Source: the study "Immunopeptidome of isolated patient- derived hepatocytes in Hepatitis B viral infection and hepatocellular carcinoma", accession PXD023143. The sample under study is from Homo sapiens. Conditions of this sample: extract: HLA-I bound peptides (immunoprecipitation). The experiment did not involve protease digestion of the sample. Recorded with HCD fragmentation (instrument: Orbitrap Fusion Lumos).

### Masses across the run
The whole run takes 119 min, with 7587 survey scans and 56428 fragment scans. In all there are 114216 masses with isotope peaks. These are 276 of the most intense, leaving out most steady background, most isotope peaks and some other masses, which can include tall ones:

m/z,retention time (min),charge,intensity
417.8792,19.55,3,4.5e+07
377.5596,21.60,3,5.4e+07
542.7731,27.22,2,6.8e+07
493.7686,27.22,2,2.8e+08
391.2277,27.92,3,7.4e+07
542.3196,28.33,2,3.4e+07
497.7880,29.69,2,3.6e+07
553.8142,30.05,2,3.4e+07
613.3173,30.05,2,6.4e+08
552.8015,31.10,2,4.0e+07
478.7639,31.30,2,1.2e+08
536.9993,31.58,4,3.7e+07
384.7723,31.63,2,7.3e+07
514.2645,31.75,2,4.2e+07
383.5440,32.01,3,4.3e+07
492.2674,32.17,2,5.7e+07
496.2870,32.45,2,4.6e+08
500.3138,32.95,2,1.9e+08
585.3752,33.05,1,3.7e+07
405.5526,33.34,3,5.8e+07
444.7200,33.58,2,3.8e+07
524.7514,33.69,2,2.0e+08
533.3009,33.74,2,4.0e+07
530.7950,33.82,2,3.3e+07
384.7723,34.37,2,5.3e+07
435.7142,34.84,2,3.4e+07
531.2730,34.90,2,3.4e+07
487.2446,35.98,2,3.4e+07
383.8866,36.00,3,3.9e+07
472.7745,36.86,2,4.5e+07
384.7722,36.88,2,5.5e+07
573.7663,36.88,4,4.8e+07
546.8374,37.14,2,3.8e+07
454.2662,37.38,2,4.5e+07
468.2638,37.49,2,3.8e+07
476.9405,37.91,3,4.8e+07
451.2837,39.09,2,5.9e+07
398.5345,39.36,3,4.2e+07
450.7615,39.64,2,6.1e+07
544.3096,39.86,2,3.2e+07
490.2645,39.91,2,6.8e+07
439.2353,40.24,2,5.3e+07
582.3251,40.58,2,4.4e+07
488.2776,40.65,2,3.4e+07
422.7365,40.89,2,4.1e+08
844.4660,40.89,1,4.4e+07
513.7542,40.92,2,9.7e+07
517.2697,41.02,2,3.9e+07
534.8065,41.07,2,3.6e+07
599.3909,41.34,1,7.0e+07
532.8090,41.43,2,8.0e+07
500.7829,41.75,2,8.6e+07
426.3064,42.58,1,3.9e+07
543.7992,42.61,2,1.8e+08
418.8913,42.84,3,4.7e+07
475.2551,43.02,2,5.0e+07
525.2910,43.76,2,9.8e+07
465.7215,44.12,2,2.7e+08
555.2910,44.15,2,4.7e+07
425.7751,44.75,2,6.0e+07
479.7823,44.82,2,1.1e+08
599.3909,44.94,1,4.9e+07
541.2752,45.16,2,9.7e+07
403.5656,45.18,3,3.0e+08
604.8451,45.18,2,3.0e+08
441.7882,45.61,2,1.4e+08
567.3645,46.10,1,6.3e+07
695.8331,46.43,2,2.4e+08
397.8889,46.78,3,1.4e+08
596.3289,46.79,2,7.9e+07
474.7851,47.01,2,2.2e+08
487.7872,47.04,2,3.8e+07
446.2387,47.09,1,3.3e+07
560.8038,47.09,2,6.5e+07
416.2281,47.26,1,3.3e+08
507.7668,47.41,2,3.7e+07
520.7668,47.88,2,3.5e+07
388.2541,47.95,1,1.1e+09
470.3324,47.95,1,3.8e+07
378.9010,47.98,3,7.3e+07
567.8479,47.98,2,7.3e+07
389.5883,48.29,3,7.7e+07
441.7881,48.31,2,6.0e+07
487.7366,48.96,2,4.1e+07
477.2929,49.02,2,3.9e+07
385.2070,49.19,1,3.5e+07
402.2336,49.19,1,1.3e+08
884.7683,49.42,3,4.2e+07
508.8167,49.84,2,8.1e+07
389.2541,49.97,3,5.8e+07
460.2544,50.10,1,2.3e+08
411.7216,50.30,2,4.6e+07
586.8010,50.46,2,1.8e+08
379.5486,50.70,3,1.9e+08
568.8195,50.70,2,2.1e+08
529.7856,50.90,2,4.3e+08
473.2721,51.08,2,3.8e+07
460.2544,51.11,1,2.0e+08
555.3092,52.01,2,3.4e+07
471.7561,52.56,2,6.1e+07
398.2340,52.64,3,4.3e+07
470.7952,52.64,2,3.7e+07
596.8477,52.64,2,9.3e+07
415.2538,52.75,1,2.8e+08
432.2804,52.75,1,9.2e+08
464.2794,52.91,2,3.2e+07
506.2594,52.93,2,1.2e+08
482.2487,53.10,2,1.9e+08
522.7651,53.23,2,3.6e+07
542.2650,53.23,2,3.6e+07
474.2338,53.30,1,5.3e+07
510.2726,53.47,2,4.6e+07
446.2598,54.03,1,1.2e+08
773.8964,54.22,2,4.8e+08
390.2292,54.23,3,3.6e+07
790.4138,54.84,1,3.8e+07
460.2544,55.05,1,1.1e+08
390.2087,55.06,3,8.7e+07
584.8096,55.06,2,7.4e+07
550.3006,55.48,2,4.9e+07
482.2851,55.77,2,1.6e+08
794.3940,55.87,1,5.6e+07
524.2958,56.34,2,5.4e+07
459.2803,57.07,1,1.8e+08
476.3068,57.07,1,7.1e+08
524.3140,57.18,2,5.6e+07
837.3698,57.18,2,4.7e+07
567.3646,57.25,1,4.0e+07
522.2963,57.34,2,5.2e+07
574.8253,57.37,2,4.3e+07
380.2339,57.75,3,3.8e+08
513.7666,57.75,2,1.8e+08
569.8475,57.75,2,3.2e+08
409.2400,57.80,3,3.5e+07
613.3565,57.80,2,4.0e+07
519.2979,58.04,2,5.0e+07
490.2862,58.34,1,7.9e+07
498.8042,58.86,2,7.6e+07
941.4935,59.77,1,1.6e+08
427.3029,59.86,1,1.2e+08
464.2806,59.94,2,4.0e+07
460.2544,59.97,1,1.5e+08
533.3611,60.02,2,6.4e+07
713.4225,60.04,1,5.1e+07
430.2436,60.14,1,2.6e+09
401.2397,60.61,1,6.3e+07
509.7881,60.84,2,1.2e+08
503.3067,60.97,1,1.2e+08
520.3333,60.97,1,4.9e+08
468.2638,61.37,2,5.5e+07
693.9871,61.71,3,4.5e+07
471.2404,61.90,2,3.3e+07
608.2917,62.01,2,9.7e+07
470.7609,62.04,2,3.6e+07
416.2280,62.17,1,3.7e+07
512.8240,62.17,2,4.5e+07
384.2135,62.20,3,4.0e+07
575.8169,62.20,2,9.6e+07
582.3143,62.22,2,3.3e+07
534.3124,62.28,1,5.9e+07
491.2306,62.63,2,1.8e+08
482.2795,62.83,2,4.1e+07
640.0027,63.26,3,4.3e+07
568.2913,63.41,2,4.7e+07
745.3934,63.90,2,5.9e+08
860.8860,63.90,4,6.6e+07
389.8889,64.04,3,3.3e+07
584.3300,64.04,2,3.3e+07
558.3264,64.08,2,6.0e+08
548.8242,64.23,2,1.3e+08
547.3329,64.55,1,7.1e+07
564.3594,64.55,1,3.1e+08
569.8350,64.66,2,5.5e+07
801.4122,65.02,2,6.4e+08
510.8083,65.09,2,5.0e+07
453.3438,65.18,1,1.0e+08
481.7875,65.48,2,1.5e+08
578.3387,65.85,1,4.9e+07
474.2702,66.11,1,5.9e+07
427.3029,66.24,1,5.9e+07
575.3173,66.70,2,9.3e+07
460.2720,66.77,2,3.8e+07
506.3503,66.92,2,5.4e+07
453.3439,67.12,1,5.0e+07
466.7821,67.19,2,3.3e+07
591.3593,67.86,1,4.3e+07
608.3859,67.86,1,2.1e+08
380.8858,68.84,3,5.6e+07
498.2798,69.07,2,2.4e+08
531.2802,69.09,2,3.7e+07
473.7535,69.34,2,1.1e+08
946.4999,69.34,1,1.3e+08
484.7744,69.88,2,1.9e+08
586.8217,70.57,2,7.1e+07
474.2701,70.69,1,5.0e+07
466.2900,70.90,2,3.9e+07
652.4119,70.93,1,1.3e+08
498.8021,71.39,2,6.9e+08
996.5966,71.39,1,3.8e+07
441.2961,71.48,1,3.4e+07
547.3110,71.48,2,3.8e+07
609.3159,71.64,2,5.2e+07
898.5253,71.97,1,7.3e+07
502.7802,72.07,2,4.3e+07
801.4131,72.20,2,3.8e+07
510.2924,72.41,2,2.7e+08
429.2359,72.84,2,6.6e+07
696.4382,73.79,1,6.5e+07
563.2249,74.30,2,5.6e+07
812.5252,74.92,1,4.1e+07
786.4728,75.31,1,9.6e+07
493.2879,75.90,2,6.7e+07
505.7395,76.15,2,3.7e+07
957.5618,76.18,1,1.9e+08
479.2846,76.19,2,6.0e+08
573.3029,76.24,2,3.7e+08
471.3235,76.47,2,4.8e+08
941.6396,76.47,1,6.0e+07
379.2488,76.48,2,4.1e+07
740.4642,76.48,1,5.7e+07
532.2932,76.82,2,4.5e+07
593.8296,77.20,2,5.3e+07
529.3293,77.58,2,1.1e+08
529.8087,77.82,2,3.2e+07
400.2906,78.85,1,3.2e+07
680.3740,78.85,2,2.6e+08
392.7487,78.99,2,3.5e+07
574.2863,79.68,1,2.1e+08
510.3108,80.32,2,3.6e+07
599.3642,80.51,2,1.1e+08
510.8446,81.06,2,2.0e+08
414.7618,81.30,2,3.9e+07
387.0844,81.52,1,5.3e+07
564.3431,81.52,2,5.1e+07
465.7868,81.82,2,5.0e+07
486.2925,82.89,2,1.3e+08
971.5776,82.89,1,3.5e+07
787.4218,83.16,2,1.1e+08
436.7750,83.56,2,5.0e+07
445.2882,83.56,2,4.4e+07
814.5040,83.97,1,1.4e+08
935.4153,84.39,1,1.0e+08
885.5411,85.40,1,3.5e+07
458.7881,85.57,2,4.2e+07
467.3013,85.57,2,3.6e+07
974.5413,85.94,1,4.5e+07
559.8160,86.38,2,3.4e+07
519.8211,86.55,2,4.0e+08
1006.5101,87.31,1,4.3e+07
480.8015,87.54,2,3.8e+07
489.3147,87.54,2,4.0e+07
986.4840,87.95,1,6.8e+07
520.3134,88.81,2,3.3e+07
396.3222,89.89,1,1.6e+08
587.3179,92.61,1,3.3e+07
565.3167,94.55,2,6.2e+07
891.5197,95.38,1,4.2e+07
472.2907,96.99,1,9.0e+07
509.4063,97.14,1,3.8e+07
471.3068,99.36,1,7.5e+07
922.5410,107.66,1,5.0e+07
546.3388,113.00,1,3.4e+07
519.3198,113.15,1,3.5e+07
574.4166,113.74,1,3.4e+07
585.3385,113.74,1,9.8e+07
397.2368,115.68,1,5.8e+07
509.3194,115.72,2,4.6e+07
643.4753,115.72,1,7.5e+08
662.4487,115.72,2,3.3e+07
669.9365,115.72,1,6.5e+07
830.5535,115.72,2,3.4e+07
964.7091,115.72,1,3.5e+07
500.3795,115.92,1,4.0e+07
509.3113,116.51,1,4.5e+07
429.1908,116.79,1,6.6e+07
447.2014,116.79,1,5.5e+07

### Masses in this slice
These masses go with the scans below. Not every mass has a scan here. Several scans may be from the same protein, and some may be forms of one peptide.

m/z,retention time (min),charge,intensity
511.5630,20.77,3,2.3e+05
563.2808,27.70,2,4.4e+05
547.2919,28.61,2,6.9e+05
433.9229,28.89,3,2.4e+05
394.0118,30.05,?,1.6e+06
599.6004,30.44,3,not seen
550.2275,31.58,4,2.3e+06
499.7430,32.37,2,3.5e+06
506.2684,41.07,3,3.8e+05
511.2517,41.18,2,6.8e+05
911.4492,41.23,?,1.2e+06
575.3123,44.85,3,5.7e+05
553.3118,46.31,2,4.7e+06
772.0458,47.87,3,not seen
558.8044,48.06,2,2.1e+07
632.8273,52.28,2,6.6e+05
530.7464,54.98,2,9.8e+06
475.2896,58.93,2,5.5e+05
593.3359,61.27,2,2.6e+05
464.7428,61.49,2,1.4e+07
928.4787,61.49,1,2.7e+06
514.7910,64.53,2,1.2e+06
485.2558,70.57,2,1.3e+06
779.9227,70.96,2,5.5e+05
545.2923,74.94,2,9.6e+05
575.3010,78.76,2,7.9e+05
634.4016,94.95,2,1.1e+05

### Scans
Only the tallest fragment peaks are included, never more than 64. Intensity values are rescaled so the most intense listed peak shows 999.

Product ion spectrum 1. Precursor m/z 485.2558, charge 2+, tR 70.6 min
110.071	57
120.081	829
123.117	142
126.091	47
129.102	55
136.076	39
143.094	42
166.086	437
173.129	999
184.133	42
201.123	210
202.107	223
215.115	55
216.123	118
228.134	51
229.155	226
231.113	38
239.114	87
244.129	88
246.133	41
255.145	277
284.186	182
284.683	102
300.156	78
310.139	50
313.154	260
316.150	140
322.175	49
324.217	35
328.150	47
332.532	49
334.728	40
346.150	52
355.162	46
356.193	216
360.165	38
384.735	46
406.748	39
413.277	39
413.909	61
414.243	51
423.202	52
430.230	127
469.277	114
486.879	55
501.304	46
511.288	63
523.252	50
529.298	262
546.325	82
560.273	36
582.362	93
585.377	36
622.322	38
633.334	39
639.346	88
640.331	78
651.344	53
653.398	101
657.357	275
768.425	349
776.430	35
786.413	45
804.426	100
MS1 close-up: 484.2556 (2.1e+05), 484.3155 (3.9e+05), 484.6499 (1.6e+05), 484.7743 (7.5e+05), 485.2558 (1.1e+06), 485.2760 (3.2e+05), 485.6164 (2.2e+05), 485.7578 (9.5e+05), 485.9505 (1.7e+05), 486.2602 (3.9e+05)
Fragment ions: y1 at 166.086; y2 at 313.154; y5 at 639.346; b2 at 244.129; b4 at 430.230; b5 at 529.298; b6 at 657.357; b7 at 804.426; y3-H2O at 423.202; y4-NH3 at 523.252; y5-NH3 at 622.322; b5-H2O at 511.288; b6-NH3 at 640.331; b7-H2O at 786.413; a5 at 501.304; a7 at 776.430; immonium F at 120.081
Top candidate: KDSVVQFF (secure, 99%)

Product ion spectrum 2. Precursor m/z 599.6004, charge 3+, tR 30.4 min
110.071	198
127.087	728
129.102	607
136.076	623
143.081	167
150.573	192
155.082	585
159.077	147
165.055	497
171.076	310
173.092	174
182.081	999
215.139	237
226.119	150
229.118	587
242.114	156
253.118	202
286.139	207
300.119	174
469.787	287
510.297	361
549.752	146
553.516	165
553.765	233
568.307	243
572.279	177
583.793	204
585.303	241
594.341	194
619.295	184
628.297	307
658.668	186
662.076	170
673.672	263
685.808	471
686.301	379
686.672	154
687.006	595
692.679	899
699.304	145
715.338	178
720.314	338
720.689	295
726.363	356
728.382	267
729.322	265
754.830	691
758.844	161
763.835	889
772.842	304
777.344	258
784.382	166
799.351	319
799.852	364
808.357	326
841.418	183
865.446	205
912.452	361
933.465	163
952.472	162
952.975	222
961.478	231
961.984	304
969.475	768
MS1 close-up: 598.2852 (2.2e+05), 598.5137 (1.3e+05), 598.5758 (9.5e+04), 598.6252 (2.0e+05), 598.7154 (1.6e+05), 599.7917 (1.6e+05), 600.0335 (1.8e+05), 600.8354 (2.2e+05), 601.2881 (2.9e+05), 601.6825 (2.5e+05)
Fragment ions: y1 at 182.081; y2 at 253.118; b6 at 728.382; b7 at 865.446; b8 at 952.472; b11^2+ at 628.297; b12^2+ at 685.808; b13^2+ at 729.322; b14^2+ at 772.842; b15^2+ at 808.357; b11-H2O^2+ at 619.295; b13-H2O^2+ at 720.314; b14-H2O^2+ at 763.835; b15-H2O^2+ at 799.351; b15-NH3^2+ at 799.852; immonium H at 110.071; immonium Y at 136.076
Top candidate: TYRIGHHSTSDDSSAY (secure, 99%)

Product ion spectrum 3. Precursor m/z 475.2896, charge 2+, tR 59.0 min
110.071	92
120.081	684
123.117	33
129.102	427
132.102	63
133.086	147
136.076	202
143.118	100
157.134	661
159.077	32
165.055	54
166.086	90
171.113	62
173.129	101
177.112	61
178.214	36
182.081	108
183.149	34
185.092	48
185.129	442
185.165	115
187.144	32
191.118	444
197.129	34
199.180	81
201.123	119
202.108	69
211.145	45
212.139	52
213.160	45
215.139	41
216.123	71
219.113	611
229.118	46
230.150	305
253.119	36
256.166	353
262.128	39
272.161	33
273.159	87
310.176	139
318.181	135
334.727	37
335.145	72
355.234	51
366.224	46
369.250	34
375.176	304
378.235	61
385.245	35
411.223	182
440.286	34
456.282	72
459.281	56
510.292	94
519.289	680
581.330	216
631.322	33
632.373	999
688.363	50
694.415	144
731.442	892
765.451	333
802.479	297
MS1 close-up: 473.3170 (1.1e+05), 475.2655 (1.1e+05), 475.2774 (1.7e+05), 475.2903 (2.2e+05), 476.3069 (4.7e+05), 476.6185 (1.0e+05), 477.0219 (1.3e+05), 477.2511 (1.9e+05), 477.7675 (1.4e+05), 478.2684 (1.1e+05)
Fragment ions: y1 at 182.081; y2 at 310.176; y3 at 411.223; y4 at 510.292; y5 at 581.330; y6 at 694.415; y7 at 765.451; b2 at 185.129; b3 at 256.166; b4 at 369.250; b5 at 440.286; a2 at 157.134; int(AVT) at 272.161; int(ALAV) at 355.234; int(LAVT) at 385.245; immonium Y at 136.076
Top candidate: ALALAVTKY (secure, 99%)
Probable second peptide in the scan: FAVIGRSSL [z=2] - y1 at 132.102; b2 at 219.113; b3 at 318.181; y5 at 519.289; y6 at 632.373; y7 at 731.442; y8 at 802.479

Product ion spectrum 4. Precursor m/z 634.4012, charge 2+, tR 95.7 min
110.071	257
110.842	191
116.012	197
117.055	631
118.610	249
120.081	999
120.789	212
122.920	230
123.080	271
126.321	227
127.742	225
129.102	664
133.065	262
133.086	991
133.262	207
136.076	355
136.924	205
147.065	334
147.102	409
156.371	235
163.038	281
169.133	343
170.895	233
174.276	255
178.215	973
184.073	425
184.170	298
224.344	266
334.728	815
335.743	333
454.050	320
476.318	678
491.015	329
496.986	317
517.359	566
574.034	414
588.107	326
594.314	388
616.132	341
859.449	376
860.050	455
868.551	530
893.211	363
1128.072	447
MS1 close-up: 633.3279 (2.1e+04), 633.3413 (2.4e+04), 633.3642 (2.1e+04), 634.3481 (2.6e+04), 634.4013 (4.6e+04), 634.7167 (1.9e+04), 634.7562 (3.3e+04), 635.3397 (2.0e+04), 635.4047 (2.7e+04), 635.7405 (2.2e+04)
Fragment ions: nothing assigned
Top candidate: not identified

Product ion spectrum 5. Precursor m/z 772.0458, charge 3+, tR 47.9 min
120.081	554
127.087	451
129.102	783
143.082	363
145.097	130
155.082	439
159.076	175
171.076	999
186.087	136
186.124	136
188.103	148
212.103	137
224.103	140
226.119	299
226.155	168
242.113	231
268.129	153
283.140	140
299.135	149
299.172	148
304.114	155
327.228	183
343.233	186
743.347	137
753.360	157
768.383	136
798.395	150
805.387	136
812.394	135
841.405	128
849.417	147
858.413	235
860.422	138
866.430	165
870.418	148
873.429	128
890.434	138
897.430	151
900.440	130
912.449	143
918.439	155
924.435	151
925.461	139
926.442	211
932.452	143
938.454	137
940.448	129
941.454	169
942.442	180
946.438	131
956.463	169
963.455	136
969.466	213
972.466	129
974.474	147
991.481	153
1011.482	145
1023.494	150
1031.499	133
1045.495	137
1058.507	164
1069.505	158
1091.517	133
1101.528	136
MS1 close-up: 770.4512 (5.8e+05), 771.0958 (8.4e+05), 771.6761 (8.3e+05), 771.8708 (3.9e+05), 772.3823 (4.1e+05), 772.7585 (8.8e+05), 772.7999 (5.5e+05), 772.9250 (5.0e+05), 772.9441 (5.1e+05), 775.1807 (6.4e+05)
Fragment ions: nothing assigned
Top candidate: none found

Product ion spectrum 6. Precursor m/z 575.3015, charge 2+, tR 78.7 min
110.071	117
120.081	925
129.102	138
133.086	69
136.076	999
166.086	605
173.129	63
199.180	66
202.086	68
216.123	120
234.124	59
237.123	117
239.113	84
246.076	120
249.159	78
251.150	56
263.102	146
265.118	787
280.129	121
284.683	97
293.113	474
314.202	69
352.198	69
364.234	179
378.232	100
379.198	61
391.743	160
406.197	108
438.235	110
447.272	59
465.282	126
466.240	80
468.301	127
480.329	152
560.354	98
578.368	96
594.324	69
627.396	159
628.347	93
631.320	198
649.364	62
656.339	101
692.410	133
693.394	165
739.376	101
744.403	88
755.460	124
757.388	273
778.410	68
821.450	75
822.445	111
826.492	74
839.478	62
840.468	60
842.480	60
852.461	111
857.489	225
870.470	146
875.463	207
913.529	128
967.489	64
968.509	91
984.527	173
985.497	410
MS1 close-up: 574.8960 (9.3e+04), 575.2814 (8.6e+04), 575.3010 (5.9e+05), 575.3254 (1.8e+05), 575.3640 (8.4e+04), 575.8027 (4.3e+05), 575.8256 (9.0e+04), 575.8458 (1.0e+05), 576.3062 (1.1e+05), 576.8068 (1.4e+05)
Fragment ions: y1 at 166.086; y2 at 280.129; y5 at 631.320; y6 at 744.403; y7 at 857.489; b2 at 293.113; b3 at 406.197; b5 at 656.339; b6 at 757.388; b6^2+ at 379.198; b7 at 870.470; y2-NH3 at 263.102; y7-H2O at 839.478; y7-NH3 at 840.468; b6-H2O at 739.376; b7-H2O at 852.461; b8-NH3 at 967.489; a2 at 265.118; a5 at 628.347; a7 at 842.480; int(HT) at 239.113; int(LH) at 251.150; int(LHT) at 352.198; int(LLH) at 364.234; int(LLHT) at 465.282; int(HTLN) at 466.240; immonium H at 110.071; immonium F at 120.081; immonium Y at 136.076
Top candidate: YELLHTLNF (secure, 99%)

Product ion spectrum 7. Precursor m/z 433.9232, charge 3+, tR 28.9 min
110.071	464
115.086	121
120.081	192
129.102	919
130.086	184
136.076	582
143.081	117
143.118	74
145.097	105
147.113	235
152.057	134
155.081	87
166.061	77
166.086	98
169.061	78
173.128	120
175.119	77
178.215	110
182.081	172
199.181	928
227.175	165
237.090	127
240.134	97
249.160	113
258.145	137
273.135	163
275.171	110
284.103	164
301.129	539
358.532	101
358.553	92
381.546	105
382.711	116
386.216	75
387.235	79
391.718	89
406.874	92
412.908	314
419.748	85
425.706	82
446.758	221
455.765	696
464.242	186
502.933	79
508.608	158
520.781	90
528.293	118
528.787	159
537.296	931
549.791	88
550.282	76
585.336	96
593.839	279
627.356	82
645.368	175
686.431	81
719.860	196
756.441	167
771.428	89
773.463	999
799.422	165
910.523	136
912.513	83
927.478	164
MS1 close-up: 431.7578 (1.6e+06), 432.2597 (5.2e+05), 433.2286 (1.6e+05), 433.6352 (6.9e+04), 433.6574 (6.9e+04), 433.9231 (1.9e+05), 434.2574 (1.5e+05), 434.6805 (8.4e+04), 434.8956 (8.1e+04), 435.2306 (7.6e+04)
Fragment ions: y1 at 147.113; y2 at 275.171; y6 at 686.431; y7 at 773.463; y7^2+ at 387.235; y8 at 910.523; y8^2+ at 455.765; y9^2+ at 537.296; y9^3+ at 358.532; y10^2+ at 593.839; b2 at 227.175; b8 at 912.513; y1-H2O at 129.102; y1-NH3 at 130.086; y2-NH3 at 258.145; y7-NH3 at 756.441; y8-H2O^2+ at 446.758; y9-H2O^2+ at 528.293; y9-NH3^2+ at 528.787; a2 at 199.181; int(YH-CO) at 273.135; int(YH) at 301.129; int(SARA) at 386.216; immonium H at 110.071; immonium Y at 136.076
Top candidate: LIYHSARAIQK (secure, 99%)

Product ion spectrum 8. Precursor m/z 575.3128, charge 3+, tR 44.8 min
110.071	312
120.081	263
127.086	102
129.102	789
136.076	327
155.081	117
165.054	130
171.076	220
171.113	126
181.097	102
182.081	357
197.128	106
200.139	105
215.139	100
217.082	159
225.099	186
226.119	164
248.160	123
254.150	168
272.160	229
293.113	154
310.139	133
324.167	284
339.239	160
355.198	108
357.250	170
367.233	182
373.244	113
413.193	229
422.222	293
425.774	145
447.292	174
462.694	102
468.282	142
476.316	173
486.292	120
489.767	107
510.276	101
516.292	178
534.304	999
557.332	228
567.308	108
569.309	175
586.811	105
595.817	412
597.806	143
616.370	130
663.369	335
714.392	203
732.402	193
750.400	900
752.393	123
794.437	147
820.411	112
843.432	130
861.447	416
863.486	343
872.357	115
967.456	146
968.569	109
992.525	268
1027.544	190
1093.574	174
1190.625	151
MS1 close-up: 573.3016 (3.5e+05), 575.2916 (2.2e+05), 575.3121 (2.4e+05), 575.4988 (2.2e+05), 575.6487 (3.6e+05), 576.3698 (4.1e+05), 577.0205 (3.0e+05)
Fragment ions: y2 at 248.160; y4 at 447.292; y6 at 663.369; y7 at 750.400; y8 at 863.486; y9 at 992.525; y10 at 1093.574; y11 at 1190.625; y11^2+ at 595.817; b2 at 225.099; b3 at 324.167; b5 at 534.304; b7 at 732.402; b8 at 861.447; y1-H2O at 129.102; y11-H2O^2+ at 586.811; b5-H2O at 516.292; b7-H2O at 714.392; b8-H2O at 843.432; b8-H2O^2+ at 422.222; parent-H2O^3+ at 569.309; int(VP) at 197.128; int(AK) at 200.139; int(SE) at 217.082; immonium H at 110.071
Top candidate: HSVPLPTELSSEAKTK (secure, 99%)

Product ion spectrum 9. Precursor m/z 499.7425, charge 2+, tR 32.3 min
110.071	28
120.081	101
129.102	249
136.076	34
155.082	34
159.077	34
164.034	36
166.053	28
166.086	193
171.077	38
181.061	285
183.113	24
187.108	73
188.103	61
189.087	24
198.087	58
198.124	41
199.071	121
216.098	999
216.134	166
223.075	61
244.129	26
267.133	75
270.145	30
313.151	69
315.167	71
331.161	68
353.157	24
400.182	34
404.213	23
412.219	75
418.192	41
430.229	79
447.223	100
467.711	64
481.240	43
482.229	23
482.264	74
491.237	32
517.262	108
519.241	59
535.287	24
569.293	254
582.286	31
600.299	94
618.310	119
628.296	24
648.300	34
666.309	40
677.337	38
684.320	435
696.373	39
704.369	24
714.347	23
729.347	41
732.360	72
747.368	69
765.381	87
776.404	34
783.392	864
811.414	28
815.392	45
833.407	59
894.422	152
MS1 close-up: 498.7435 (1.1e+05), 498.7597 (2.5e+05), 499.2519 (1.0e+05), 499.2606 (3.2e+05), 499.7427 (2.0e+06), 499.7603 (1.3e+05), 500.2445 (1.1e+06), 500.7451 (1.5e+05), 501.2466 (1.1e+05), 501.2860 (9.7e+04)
Fragment ions: y1 at 166.086; y2 at 267.133; y4 at 482.264; y5 at 569.293; y6 at 684.320; y7 at 783.392; b2 at 216.098; b3 at 315.167; b7 at 732.360; b8 at 833.407; y6-H2O at 666.309; y7-H2O at 765.381; y8-NH3 at 894.422; y8-H2O^2+ at 447.223; b2-H2O at 198.087; b2-NH3 at 199.071; b6-NH3 at 628.296; b7-H2O at 714.347; b8-H2O at 815.392; a2 at 188.103; parent-NH3^2+ at 491.237; int(ST-H2O) at 171.077; int(ST) at 189.087; int(SK-H2O) at 198.124; int(SK) at 216.134; int(DSK-H2O) at 313.151; int(DSK) at 331.161; int(SKST) at 404.213; int(DSKS) at 418.192; int(VDSK) at 430.229; immonium F at 120.081
Top candidate: SQVDSKSTF (secure, 99%)

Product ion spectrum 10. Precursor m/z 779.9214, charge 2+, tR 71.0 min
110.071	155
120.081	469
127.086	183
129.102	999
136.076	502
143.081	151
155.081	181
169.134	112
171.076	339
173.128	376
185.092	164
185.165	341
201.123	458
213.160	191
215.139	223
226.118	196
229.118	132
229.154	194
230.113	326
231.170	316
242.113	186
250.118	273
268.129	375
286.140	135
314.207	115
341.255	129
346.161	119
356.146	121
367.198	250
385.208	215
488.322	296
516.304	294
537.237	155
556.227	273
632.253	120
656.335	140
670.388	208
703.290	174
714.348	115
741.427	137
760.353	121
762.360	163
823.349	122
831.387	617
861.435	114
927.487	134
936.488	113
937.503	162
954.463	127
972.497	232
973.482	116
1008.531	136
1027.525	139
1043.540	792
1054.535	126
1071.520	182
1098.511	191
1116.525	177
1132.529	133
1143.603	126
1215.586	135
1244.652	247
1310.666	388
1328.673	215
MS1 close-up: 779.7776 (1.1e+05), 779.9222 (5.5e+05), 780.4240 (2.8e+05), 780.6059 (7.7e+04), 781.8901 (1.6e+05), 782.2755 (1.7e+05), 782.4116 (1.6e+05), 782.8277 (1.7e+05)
Fragment ions: y2 at 231.170; y5 at 516.304; y10 at 1071.520; b2 at 213.160; b3 at 341.255; b4 at 488.322; b8 at 972.497; b9 at 1043.540; b12 at 1328.673; y3-H2O at 314.207; b12-H2O at 1310.666; a2 at 185.165; int(PST-H2O) at 268.129; int(PST) at 286.140; int(PEE) at 356.146; int(PSTV) at 385.208; int(PEEEA) at 556.227; immonium F at 120.081
Top candidate: VIKFPEEEAPSTVL (probable, 90%)

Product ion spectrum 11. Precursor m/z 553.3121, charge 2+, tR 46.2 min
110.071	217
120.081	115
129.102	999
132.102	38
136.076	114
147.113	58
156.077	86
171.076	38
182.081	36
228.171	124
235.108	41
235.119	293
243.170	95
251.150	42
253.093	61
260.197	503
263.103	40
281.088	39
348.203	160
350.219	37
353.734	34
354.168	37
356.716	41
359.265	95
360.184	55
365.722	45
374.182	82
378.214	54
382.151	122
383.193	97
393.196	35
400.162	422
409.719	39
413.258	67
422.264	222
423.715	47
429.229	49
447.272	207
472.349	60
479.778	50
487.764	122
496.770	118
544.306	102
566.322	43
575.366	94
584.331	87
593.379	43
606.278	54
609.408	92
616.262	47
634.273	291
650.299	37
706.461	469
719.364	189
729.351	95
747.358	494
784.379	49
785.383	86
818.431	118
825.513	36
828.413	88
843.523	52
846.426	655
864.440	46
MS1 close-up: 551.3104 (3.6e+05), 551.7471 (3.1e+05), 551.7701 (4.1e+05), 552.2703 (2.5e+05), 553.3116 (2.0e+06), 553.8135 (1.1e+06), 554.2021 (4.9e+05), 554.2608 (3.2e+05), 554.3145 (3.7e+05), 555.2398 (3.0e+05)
Fragment ions: y1 at 132.102; y2 at 260.197; y3 at 359.265; y4 at 472.349; y5 at 609.408; y6 at 706.461; y6^2+ at 353.734; y7 at 843.523; y7^2+ at 422.264; y8^2+ at 479.778; b2 at 263.103; b3 at 400.162; b5 at 634.273; b6 at 747.358; b6^2+ at 374.182; b7 at 846.426; b7^2+ at 423.715; b8^2+ at 487.764; y2-NH3 at 243.170; b3-H2O at 382.151; b5-H2O at 616.262; b6-H2O at 729.351; b7-H2O at 828.413; a2 at 235.108; a5 at 606.278; a6 at 719.364; a7 at 818.431; parent-H2O^2+ at 544.306; int(VK) at 228.171; int(HP) at 235.119; int(HI) at 251.150; int(DH) at 253.093; int(PHI) at 348.203; int(HIV) at 350.219; int(PHIV) at 447.272; int(PHIVK) at 575.366; immonium H at 110.071; immonium F at 120.081
Top candidate: FDHPHIVKL (secure, 99%)

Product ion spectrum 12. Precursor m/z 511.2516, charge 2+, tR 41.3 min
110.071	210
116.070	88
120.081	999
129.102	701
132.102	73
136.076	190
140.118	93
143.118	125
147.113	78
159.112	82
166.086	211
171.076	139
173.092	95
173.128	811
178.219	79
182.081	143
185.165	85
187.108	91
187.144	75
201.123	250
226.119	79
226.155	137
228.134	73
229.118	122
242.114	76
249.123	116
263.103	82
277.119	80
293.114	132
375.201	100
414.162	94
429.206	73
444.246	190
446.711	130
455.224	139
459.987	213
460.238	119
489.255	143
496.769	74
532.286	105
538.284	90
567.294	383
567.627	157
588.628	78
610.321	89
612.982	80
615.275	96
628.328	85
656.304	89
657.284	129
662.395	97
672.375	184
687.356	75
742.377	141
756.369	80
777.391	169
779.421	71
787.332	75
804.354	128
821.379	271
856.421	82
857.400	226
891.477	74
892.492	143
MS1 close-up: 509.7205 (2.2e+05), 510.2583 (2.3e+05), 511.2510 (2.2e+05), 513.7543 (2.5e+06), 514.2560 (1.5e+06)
Fragment ions: y1 at 166.086; y7 at 821.379; b2 at 201.123; b4 at 444.246; b6 at 628.328; b7 at 742.377; b8 at 856.421; y2-NH3 at 263.103; y7-NH3 at 804.354; b6-H2O at 610.321; a2 at 173.128; int(DPSN) at 414.162; immonium F at 120.081
Top candidate: SLKDPSNNF (secure, 99%)

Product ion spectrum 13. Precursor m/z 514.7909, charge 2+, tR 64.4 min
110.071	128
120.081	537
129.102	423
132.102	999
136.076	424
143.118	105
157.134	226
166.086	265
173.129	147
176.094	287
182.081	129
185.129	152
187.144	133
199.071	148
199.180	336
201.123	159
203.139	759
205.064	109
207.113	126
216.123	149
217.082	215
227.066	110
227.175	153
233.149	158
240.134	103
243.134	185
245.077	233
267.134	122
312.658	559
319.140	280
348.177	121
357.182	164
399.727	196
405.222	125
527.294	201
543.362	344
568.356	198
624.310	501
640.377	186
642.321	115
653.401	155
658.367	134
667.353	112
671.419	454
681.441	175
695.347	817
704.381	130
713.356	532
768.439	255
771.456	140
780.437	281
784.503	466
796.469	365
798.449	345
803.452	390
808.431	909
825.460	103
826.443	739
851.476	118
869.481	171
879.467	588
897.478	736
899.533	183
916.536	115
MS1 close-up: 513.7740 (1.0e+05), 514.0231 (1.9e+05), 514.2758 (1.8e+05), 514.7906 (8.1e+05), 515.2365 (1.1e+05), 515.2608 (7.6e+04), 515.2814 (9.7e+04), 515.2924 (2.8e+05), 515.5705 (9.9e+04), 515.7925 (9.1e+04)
Fragment ions: y1 at 132.102; y2 at 203.139; y5 at 543.362; y6 at 671.419; y7 at 784.503; y8 at 899.533; b2 at 245.077; b5 at 642.321; b6 at 713.356; b6^2+ at 357.182; b7 at 826.443; b8 at 897.478; y2-H2O at 185.129; b2-H2O at 227.066; b5-H2O at 624.310; b5-H2O^2+ at 312.658; b6-H2O at 695.347; b6-H2O^2+ at 348.177; b7-H2O at 808.431; b8-H2O at 879.467; a2 at 217.082; a7 at 798.449; a8 at 869.481
Top candidate: EDLQRALAL (secure, 99%)

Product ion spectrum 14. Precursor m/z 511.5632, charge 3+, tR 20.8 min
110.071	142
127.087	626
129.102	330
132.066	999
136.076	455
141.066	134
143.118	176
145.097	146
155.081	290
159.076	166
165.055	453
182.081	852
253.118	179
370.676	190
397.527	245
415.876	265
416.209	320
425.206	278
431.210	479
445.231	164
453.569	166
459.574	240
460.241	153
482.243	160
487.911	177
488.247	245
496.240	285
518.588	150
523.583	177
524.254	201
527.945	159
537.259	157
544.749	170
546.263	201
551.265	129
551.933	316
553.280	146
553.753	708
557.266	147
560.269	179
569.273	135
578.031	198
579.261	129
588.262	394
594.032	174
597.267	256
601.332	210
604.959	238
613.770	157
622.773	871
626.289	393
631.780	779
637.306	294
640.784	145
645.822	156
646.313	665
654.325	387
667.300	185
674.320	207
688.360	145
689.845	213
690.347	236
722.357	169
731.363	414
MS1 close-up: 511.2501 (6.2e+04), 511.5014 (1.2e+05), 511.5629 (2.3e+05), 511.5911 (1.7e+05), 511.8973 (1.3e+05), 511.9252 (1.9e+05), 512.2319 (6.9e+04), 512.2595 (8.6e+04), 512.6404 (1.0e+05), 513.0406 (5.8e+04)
Against scan 2, the neutral mass is about 264.11 Da lighter. Shared peaks include scan 2's y1 and y2. Shifted by that mass, divided by the ion's charge: that scan's b7 to 601.332 (b5 here), b8 to 688.360 (b6 here), b11^2+ to 496.240 (b9^2+ here), b12^2+ to 553.753 (b10^2+ here), b13^2+ to 597.267 (b11^2+ here).
Fragment ions: y1 at 182.081; y2 at 253.118; b5 at 601.332; b6 at 688.360; b9^2+ at 496.240; b10^2+ at 553.753; b11^2+ at 597.267; b12^2+ at 640.784; b2-NH3^2+ at 127.087; b10-H2O^2+ at 544.749; b11-H2O^2+ at 588.262; b12-H2O^2+ at 631.780; b13-H2O^2+ at 667.300; int(IGHH) at 445.231; immonium H at 110.071; immonium Y at 136.076
Top candidate: RIGHHSTSDDSSAY (secure, 99%)

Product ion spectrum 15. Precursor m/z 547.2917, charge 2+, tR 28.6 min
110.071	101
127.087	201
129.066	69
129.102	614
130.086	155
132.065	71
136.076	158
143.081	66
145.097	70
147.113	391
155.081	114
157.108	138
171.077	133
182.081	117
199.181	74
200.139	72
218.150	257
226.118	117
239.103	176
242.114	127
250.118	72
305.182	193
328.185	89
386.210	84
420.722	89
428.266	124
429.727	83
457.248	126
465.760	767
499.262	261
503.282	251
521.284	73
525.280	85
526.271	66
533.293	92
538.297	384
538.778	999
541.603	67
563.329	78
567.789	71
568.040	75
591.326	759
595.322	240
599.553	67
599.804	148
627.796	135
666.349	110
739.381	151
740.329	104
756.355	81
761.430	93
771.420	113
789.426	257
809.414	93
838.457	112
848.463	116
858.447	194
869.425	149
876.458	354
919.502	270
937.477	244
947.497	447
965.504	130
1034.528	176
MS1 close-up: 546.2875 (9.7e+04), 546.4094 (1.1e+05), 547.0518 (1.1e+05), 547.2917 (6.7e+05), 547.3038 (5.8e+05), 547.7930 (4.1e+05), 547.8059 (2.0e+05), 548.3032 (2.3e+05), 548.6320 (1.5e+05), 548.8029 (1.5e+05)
Fragment ions: y1 at 182.081; y2 at 239.103; y5 at 595.322; y7 at 809.414; y8 at 937.477; b4 at 499.262; b5^2+ at 328.185; b6-NH3 at 739.381; b7-NH3 at 838.457; parent-NH3^2+ at 538.778; immonium Y at 136.076
Top candidate: RQVDRTVGY (secure, 99%)

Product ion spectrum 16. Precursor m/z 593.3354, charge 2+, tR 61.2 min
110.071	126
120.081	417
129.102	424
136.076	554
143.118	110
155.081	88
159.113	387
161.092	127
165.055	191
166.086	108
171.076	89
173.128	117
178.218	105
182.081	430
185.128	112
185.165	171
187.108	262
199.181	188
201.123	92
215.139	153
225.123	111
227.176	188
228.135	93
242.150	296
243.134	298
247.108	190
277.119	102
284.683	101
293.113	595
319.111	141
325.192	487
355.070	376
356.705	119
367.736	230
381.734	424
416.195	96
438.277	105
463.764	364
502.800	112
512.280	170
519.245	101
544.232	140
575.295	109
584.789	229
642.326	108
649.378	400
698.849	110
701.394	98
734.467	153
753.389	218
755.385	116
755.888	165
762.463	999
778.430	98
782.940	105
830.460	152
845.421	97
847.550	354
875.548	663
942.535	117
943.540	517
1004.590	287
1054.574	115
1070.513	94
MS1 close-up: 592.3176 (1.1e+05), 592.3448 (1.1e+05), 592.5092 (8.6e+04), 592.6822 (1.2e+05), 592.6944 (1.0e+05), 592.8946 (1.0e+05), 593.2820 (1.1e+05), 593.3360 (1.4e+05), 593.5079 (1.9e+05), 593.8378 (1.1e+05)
Fragment ions: y1 at 182.081; b5 at 649.378; b5^2+ at 325.192; b6 at 762.463; b6^2+ at 381.734; b7 at 875.548; b7^2+ at 438.277; b8 at 1004.590; b8^2+ at 502.800; y2-H2O at 293.113; a6 at 734.467; a7 at 847.550; immonium H at 110.071; immonium Y at 136.076
Top candidate: RLHELLIEY (probable, 95%)

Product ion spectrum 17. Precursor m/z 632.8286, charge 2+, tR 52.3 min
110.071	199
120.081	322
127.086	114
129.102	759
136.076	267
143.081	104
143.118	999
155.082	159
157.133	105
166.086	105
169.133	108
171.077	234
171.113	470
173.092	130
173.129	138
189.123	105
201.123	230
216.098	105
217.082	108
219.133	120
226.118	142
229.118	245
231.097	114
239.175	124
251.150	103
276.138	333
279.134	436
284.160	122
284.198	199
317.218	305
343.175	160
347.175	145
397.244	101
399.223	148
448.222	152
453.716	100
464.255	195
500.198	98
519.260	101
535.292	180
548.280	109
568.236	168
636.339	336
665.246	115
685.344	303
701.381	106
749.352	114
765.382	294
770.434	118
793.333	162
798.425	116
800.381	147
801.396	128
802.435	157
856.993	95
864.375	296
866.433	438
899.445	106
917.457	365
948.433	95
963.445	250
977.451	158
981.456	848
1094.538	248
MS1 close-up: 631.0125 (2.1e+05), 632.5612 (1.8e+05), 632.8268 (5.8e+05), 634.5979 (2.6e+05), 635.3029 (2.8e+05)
Fragment ions: y2 at 189.123; y3 at 317.218; y4 at 464.255; y5 at 535.292; y6 at 636.339; y7 at 765.382; y8 at 866.433; y9 at 981.456; y10 at 1094.538; b2 at 171.113; b3 at 284.198; b4 at 399.223; b8 at 801.396; b9 at 948.433; y7-CH4SO at 701.381; y8-CH4SO at 802.435; y9-CH4SO at 917.457; y9-H2O at 963.445; a2 at 143.118; int(AM[+15.9949]K) at 347.175; int(TAM[+15.9949]K) at 448.222
Top candidate: GLIDTETAM[+15.9949]KAV (secure, 99%)

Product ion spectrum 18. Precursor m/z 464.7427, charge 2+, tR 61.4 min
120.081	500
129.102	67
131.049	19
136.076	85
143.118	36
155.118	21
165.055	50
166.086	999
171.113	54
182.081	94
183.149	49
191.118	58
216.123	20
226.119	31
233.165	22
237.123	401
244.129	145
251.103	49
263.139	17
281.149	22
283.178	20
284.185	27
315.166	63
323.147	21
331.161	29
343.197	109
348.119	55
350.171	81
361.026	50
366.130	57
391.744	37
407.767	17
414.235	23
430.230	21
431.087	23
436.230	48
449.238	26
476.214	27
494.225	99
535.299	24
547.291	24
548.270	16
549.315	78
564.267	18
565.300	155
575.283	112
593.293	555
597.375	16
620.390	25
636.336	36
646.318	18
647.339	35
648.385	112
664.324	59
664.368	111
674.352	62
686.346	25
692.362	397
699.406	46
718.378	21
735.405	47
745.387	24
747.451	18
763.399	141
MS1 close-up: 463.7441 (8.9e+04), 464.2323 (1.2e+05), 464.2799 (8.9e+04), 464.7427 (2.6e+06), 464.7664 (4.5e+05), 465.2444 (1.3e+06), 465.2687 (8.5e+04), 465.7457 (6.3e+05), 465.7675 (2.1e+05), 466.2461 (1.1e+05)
Fragment ions: y1 at 166.086; y2 at 237.123; b2 at 244.129; b3 at 331.161; b4 at 494.225; b5 at 593.293; b6 at 692.362; b7 at 763.399; b2-H2O at 226.119; b4-H2O at 476.214; b5-H2O at 575.283; b6-H2O at 674.352; b7-H2O at 745.387; a5 at 565.300; a6 at 664.368; a7 at 735.405; int(VA-CO) at 143.118; int(VA) at 171.113; int(SY) at 251.103; int(YV) at 263.139; int(DSY-H2O) at 348.119; int(SYV) at 350.171; int(DSY) at 366.130; int(SYVV) at 449.238; immonium F at 120.081; immonium Y at 136.076
Top candidate: KDSYVVAF (secure, 99%)

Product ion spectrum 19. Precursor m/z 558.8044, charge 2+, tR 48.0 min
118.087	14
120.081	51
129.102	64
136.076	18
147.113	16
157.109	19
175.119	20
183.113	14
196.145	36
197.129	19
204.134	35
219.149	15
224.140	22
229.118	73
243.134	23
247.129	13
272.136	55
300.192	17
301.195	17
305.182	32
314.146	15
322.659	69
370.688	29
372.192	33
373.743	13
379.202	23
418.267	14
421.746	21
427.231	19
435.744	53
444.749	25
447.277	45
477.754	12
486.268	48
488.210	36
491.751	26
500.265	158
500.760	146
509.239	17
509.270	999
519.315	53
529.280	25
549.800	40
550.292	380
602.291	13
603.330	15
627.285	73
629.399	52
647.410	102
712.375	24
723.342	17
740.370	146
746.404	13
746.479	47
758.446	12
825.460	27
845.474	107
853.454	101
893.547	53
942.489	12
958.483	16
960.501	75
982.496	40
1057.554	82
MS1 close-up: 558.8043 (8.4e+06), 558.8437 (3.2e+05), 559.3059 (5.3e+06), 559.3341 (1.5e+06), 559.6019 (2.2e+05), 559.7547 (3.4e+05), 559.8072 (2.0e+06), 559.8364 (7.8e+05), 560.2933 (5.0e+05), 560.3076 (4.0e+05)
Fragment ions: y1 at 118.087; y2 at 247.129; y5 at 629.399; y6 at 758.446; y7 at 845.474; y8 at 960.501; b2 at 272.136; b4 at 488.210; b5^2+ at 322.659; b6^2+ at 379.202; b7^2+ at 435.744; b8^2+ at 500.265; y2-H2O at 229.118; y8-H2O at 942.489; b5-NH3 at 627.285; b5-NH3^2+ at 314.146; b6-NH3 at 740.370; b6-NH3^2+ at 370.688; b7-NH3 at 853.454; b7-NH3^2+ at 427.231; b8-NH3 at 982.496; b8-NH3^2+ at 491.751; parent-H2O^2+ at 549.800; parent-NH3^2+ at 550.292; int(LE) at 243.134; int(SERL) at 486.268
Top candidate: RDSERLLEV (secure, 99%)

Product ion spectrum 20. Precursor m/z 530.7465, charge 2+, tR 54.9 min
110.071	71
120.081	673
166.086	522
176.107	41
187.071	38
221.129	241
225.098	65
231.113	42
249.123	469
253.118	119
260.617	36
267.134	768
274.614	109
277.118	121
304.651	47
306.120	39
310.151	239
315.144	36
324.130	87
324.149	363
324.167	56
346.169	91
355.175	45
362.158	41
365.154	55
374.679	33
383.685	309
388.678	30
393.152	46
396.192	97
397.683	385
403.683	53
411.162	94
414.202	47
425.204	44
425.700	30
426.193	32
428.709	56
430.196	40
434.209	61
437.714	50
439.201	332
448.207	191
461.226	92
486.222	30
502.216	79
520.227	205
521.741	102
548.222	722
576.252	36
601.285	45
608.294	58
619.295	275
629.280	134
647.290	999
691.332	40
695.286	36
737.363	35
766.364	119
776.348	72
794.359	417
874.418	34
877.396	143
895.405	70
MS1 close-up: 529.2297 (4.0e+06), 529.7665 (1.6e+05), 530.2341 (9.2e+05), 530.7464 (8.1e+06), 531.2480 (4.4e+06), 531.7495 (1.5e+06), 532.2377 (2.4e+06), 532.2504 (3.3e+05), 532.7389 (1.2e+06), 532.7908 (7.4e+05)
Fragment ions: y1 at 166.086; y2 at 267.134; y3 at 414.202; y6 at 737.363; y7 at 874.418; y7^2+ at 437.714; b2 at 187.071; b3 at 324.130; b4 at 411.162; b5 at 548.222; b5^2+ at 274.614; b6 at 647.290; b6^2+ at 324.149; b7 at 794.359; b7^2+ at 397.683; b8 at 895.405; b8^2+ at 448.207; y2-H2O at 249.123; y3-H2O at 396.192; y7-H2O^2+ at 428.709; y8-H2O^2+ at 486.222; b3-H2O at 306.120; b4-H2O at 393.152; b6-H2O at 629.280; b6-H2O^2+ at 315.144; b7-H2O at 776.348; b7-H2O^2+ at 388.678; b8-H2O at 877.396; b8-H2O^2+ at 439.201; a5 at 520.227; a6 at 619.295; a7 at 766.364; parent-H2O^2+ at 521.741; int(HS) at 225.098; int(SHV) at 324.167; int(HSH) at 362.158; int(HSHV) at 461.226; immonium H at 110.071; immonium F at 120.081
Top candidate: ADHSHVFTF (secure, 99%)

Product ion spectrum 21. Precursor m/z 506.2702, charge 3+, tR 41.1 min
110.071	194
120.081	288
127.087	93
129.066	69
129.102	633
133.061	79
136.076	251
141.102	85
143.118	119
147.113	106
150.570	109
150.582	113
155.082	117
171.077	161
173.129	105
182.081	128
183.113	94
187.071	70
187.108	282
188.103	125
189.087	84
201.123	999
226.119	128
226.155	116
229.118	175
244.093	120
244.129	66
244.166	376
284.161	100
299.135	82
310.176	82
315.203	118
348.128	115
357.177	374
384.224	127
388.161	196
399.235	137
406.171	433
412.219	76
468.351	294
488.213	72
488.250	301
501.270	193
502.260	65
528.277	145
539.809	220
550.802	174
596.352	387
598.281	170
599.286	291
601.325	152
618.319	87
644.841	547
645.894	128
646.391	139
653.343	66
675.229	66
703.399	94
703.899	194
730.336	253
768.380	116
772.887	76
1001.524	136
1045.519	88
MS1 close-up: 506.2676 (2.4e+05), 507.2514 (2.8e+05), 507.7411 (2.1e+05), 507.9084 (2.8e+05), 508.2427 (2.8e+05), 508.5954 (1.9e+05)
Fragment ions: y1 at 147.113; y2 at 244.166; y3 at 315.203; y9 at 1001.524; y9^2+ at 501.270; y10^2+ at 550.802; y11^2+ at 601.325; y12^2+ at 644.841; b2 at 229.118; y1-H2O at 129.102; y2-H2O at 226.155; a2 at 201.123
Top candidate: DLSTVDKDQSIAPK (probable, 90%)

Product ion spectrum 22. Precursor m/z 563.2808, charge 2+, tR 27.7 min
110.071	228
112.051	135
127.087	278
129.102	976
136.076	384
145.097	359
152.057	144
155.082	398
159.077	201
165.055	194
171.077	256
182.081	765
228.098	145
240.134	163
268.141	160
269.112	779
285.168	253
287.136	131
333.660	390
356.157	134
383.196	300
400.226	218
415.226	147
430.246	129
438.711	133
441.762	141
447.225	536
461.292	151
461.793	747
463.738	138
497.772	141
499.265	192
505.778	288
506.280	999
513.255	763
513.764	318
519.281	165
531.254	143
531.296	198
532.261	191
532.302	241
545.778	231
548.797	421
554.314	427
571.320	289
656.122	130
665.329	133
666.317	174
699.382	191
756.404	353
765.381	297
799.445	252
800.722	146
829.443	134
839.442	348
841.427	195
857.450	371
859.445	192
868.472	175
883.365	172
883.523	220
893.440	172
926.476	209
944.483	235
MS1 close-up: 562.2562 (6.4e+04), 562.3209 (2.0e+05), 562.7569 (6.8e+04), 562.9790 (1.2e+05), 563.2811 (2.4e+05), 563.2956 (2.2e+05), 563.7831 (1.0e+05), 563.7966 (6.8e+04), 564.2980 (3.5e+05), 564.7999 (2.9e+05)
Fragment ions: y1 at 182.081; y2 at 269.112; b5 at 571.320; b7 at 699.382; b8 at 756.404; b9 at 857.450; b10 at 944.483; b2-NH3 at 240.134; b9-H2O at 839.442; b10-H2O at 926.476; b10-H2O^2+ at 463.738; int(GAGT) at 287.136; immonium Y at 136.076
Top candidate: KQSVQGAGTSY (secure, 99%)

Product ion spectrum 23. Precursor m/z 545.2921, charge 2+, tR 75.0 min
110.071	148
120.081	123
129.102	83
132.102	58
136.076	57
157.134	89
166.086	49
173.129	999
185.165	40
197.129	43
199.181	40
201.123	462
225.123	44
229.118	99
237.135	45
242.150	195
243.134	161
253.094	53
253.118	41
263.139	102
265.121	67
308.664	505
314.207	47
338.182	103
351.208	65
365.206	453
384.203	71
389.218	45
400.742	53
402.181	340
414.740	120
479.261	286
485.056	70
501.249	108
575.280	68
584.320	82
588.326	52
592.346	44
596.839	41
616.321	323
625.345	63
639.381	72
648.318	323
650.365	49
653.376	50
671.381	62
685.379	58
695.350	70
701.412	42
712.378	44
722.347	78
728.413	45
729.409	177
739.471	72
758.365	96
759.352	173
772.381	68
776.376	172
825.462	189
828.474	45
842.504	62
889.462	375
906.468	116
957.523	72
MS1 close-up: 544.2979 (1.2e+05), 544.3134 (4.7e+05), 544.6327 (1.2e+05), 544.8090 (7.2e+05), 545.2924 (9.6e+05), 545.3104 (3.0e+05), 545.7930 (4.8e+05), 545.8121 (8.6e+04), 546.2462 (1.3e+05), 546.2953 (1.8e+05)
Fragment ions: y2 at 265.121; y3 at 402.181; y4 at 501.249; y5 at 648.318; y6 at 776.376; y7 at 889.462; b2 at 201.123; b3 at 314.207; b7 at 825.462; y3-CH4SO at 338.182; y5-CH4SO at 584.320; y6-CH4SO at 712.378; y6-NH3 at 759.352; b6-NH3 at 671.381; a2 at 173.129; int(VH) at 237.135; int(LQ) at 242.150; int(FVH) at 384.203; int(LQF) at 389.218; immonium H at 110.071; immonium F at 120.081
Top candidate: SILQFVHM[+15.9949]V (secure, 99%)
Probable second peptide in the scan: HDILHLVEL [z=2] - y1 at 132.102; b2 at 253.094; b4 at 479.261; b5 at 616.321; b6 at 729.409; b7 at 828.474

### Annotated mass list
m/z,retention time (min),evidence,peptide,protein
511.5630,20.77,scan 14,RIGHHSTSDDSSAY,BCKDHA
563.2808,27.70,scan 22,KQSVQGAGTSY,CFLAR
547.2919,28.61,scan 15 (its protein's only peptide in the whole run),RQVDRTVGY,ENPP7 (rests on one peptide)
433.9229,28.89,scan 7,LIYHSARAIQK,ERGIC3
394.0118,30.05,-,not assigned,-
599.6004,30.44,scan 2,TYRIGHHSTSDDSSAY,BCKDHA
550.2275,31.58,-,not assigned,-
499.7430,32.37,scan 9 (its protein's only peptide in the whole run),SQVDSKSTF,MYO9B (rests on one peptide)
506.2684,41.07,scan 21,DLSTVDKDQSIAPK,RPN2
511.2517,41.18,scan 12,SLKDPSNNF,CFLAR
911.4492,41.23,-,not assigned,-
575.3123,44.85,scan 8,HSVPLPTELSSEAKTK,APOOL
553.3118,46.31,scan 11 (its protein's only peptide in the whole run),FDHPHIVKL,PTK2 (rests on one peptide)
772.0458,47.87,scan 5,not assigned,-
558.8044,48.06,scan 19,RDSERLLEV,ASL
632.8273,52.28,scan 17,GLIDTETAM[+15.9949]KAV,HSD11B1
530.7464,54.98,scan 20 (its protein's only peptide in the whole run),ADHSHVFTF,ALPL (rests on one peptide)
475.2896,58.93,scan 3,ALALAVTKY,RO60
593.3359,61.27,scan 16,RLHELLIEY,ATP11C
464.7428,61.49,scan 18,KDSYVVAF,RO60
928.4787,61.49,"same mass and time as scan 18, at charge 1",KDSYVVAF,RO60
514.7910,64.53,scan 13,EDLQRALAL,ATXN3
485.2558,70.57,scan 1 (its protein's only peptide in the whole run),KDSVVQFF,ADAMTSL3 (rests on one peptide)
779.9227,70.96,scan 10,VIKFPEEEAPSTVL,RPN2
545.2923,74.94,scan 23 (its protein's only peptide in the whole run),SILQFVHM[+15.9949]V,PTPRO (rests on one peptide)
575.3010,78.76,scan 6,YELLHTLNF,ATP11C
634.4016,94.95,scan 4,not assigned,-

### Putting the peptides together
- Scans 2 and 14: 2 peptides of 2-oxoisovalerate dehydrogenase subunit alpha, mitochondrial (BCKDHA, P12694). These scans cover residues 330-345 of its 445 residues.
- Scans 3 and 18: 2 peptides of RNA-binding protein RO60 (RO60, P10155). These scans cover residues 163-171 and 408-415 of its 538 residues.
- Scans 6 and 16: 2 peptides of Phospholipid-transporting ATPase IG (ATP11C, Q8NB49). These scans cover residues 535-543 and 717-725 of its 1132 residues.
- Scans 10 and 21: 2 peptides of Dolichyl-diphosphooligosaccharide--protein glycosyltransferase subunit 2 (RPN2, P04844). These scans cover residues 379-392 and 502-515 of its 631 residues.
- Scans 12 and 22: 2 peptides of CASP8 and FADD-like apoptosis regulator (CFLAR, O15519). These scans cover residues 172-182 and 193-201 of its 480 residues.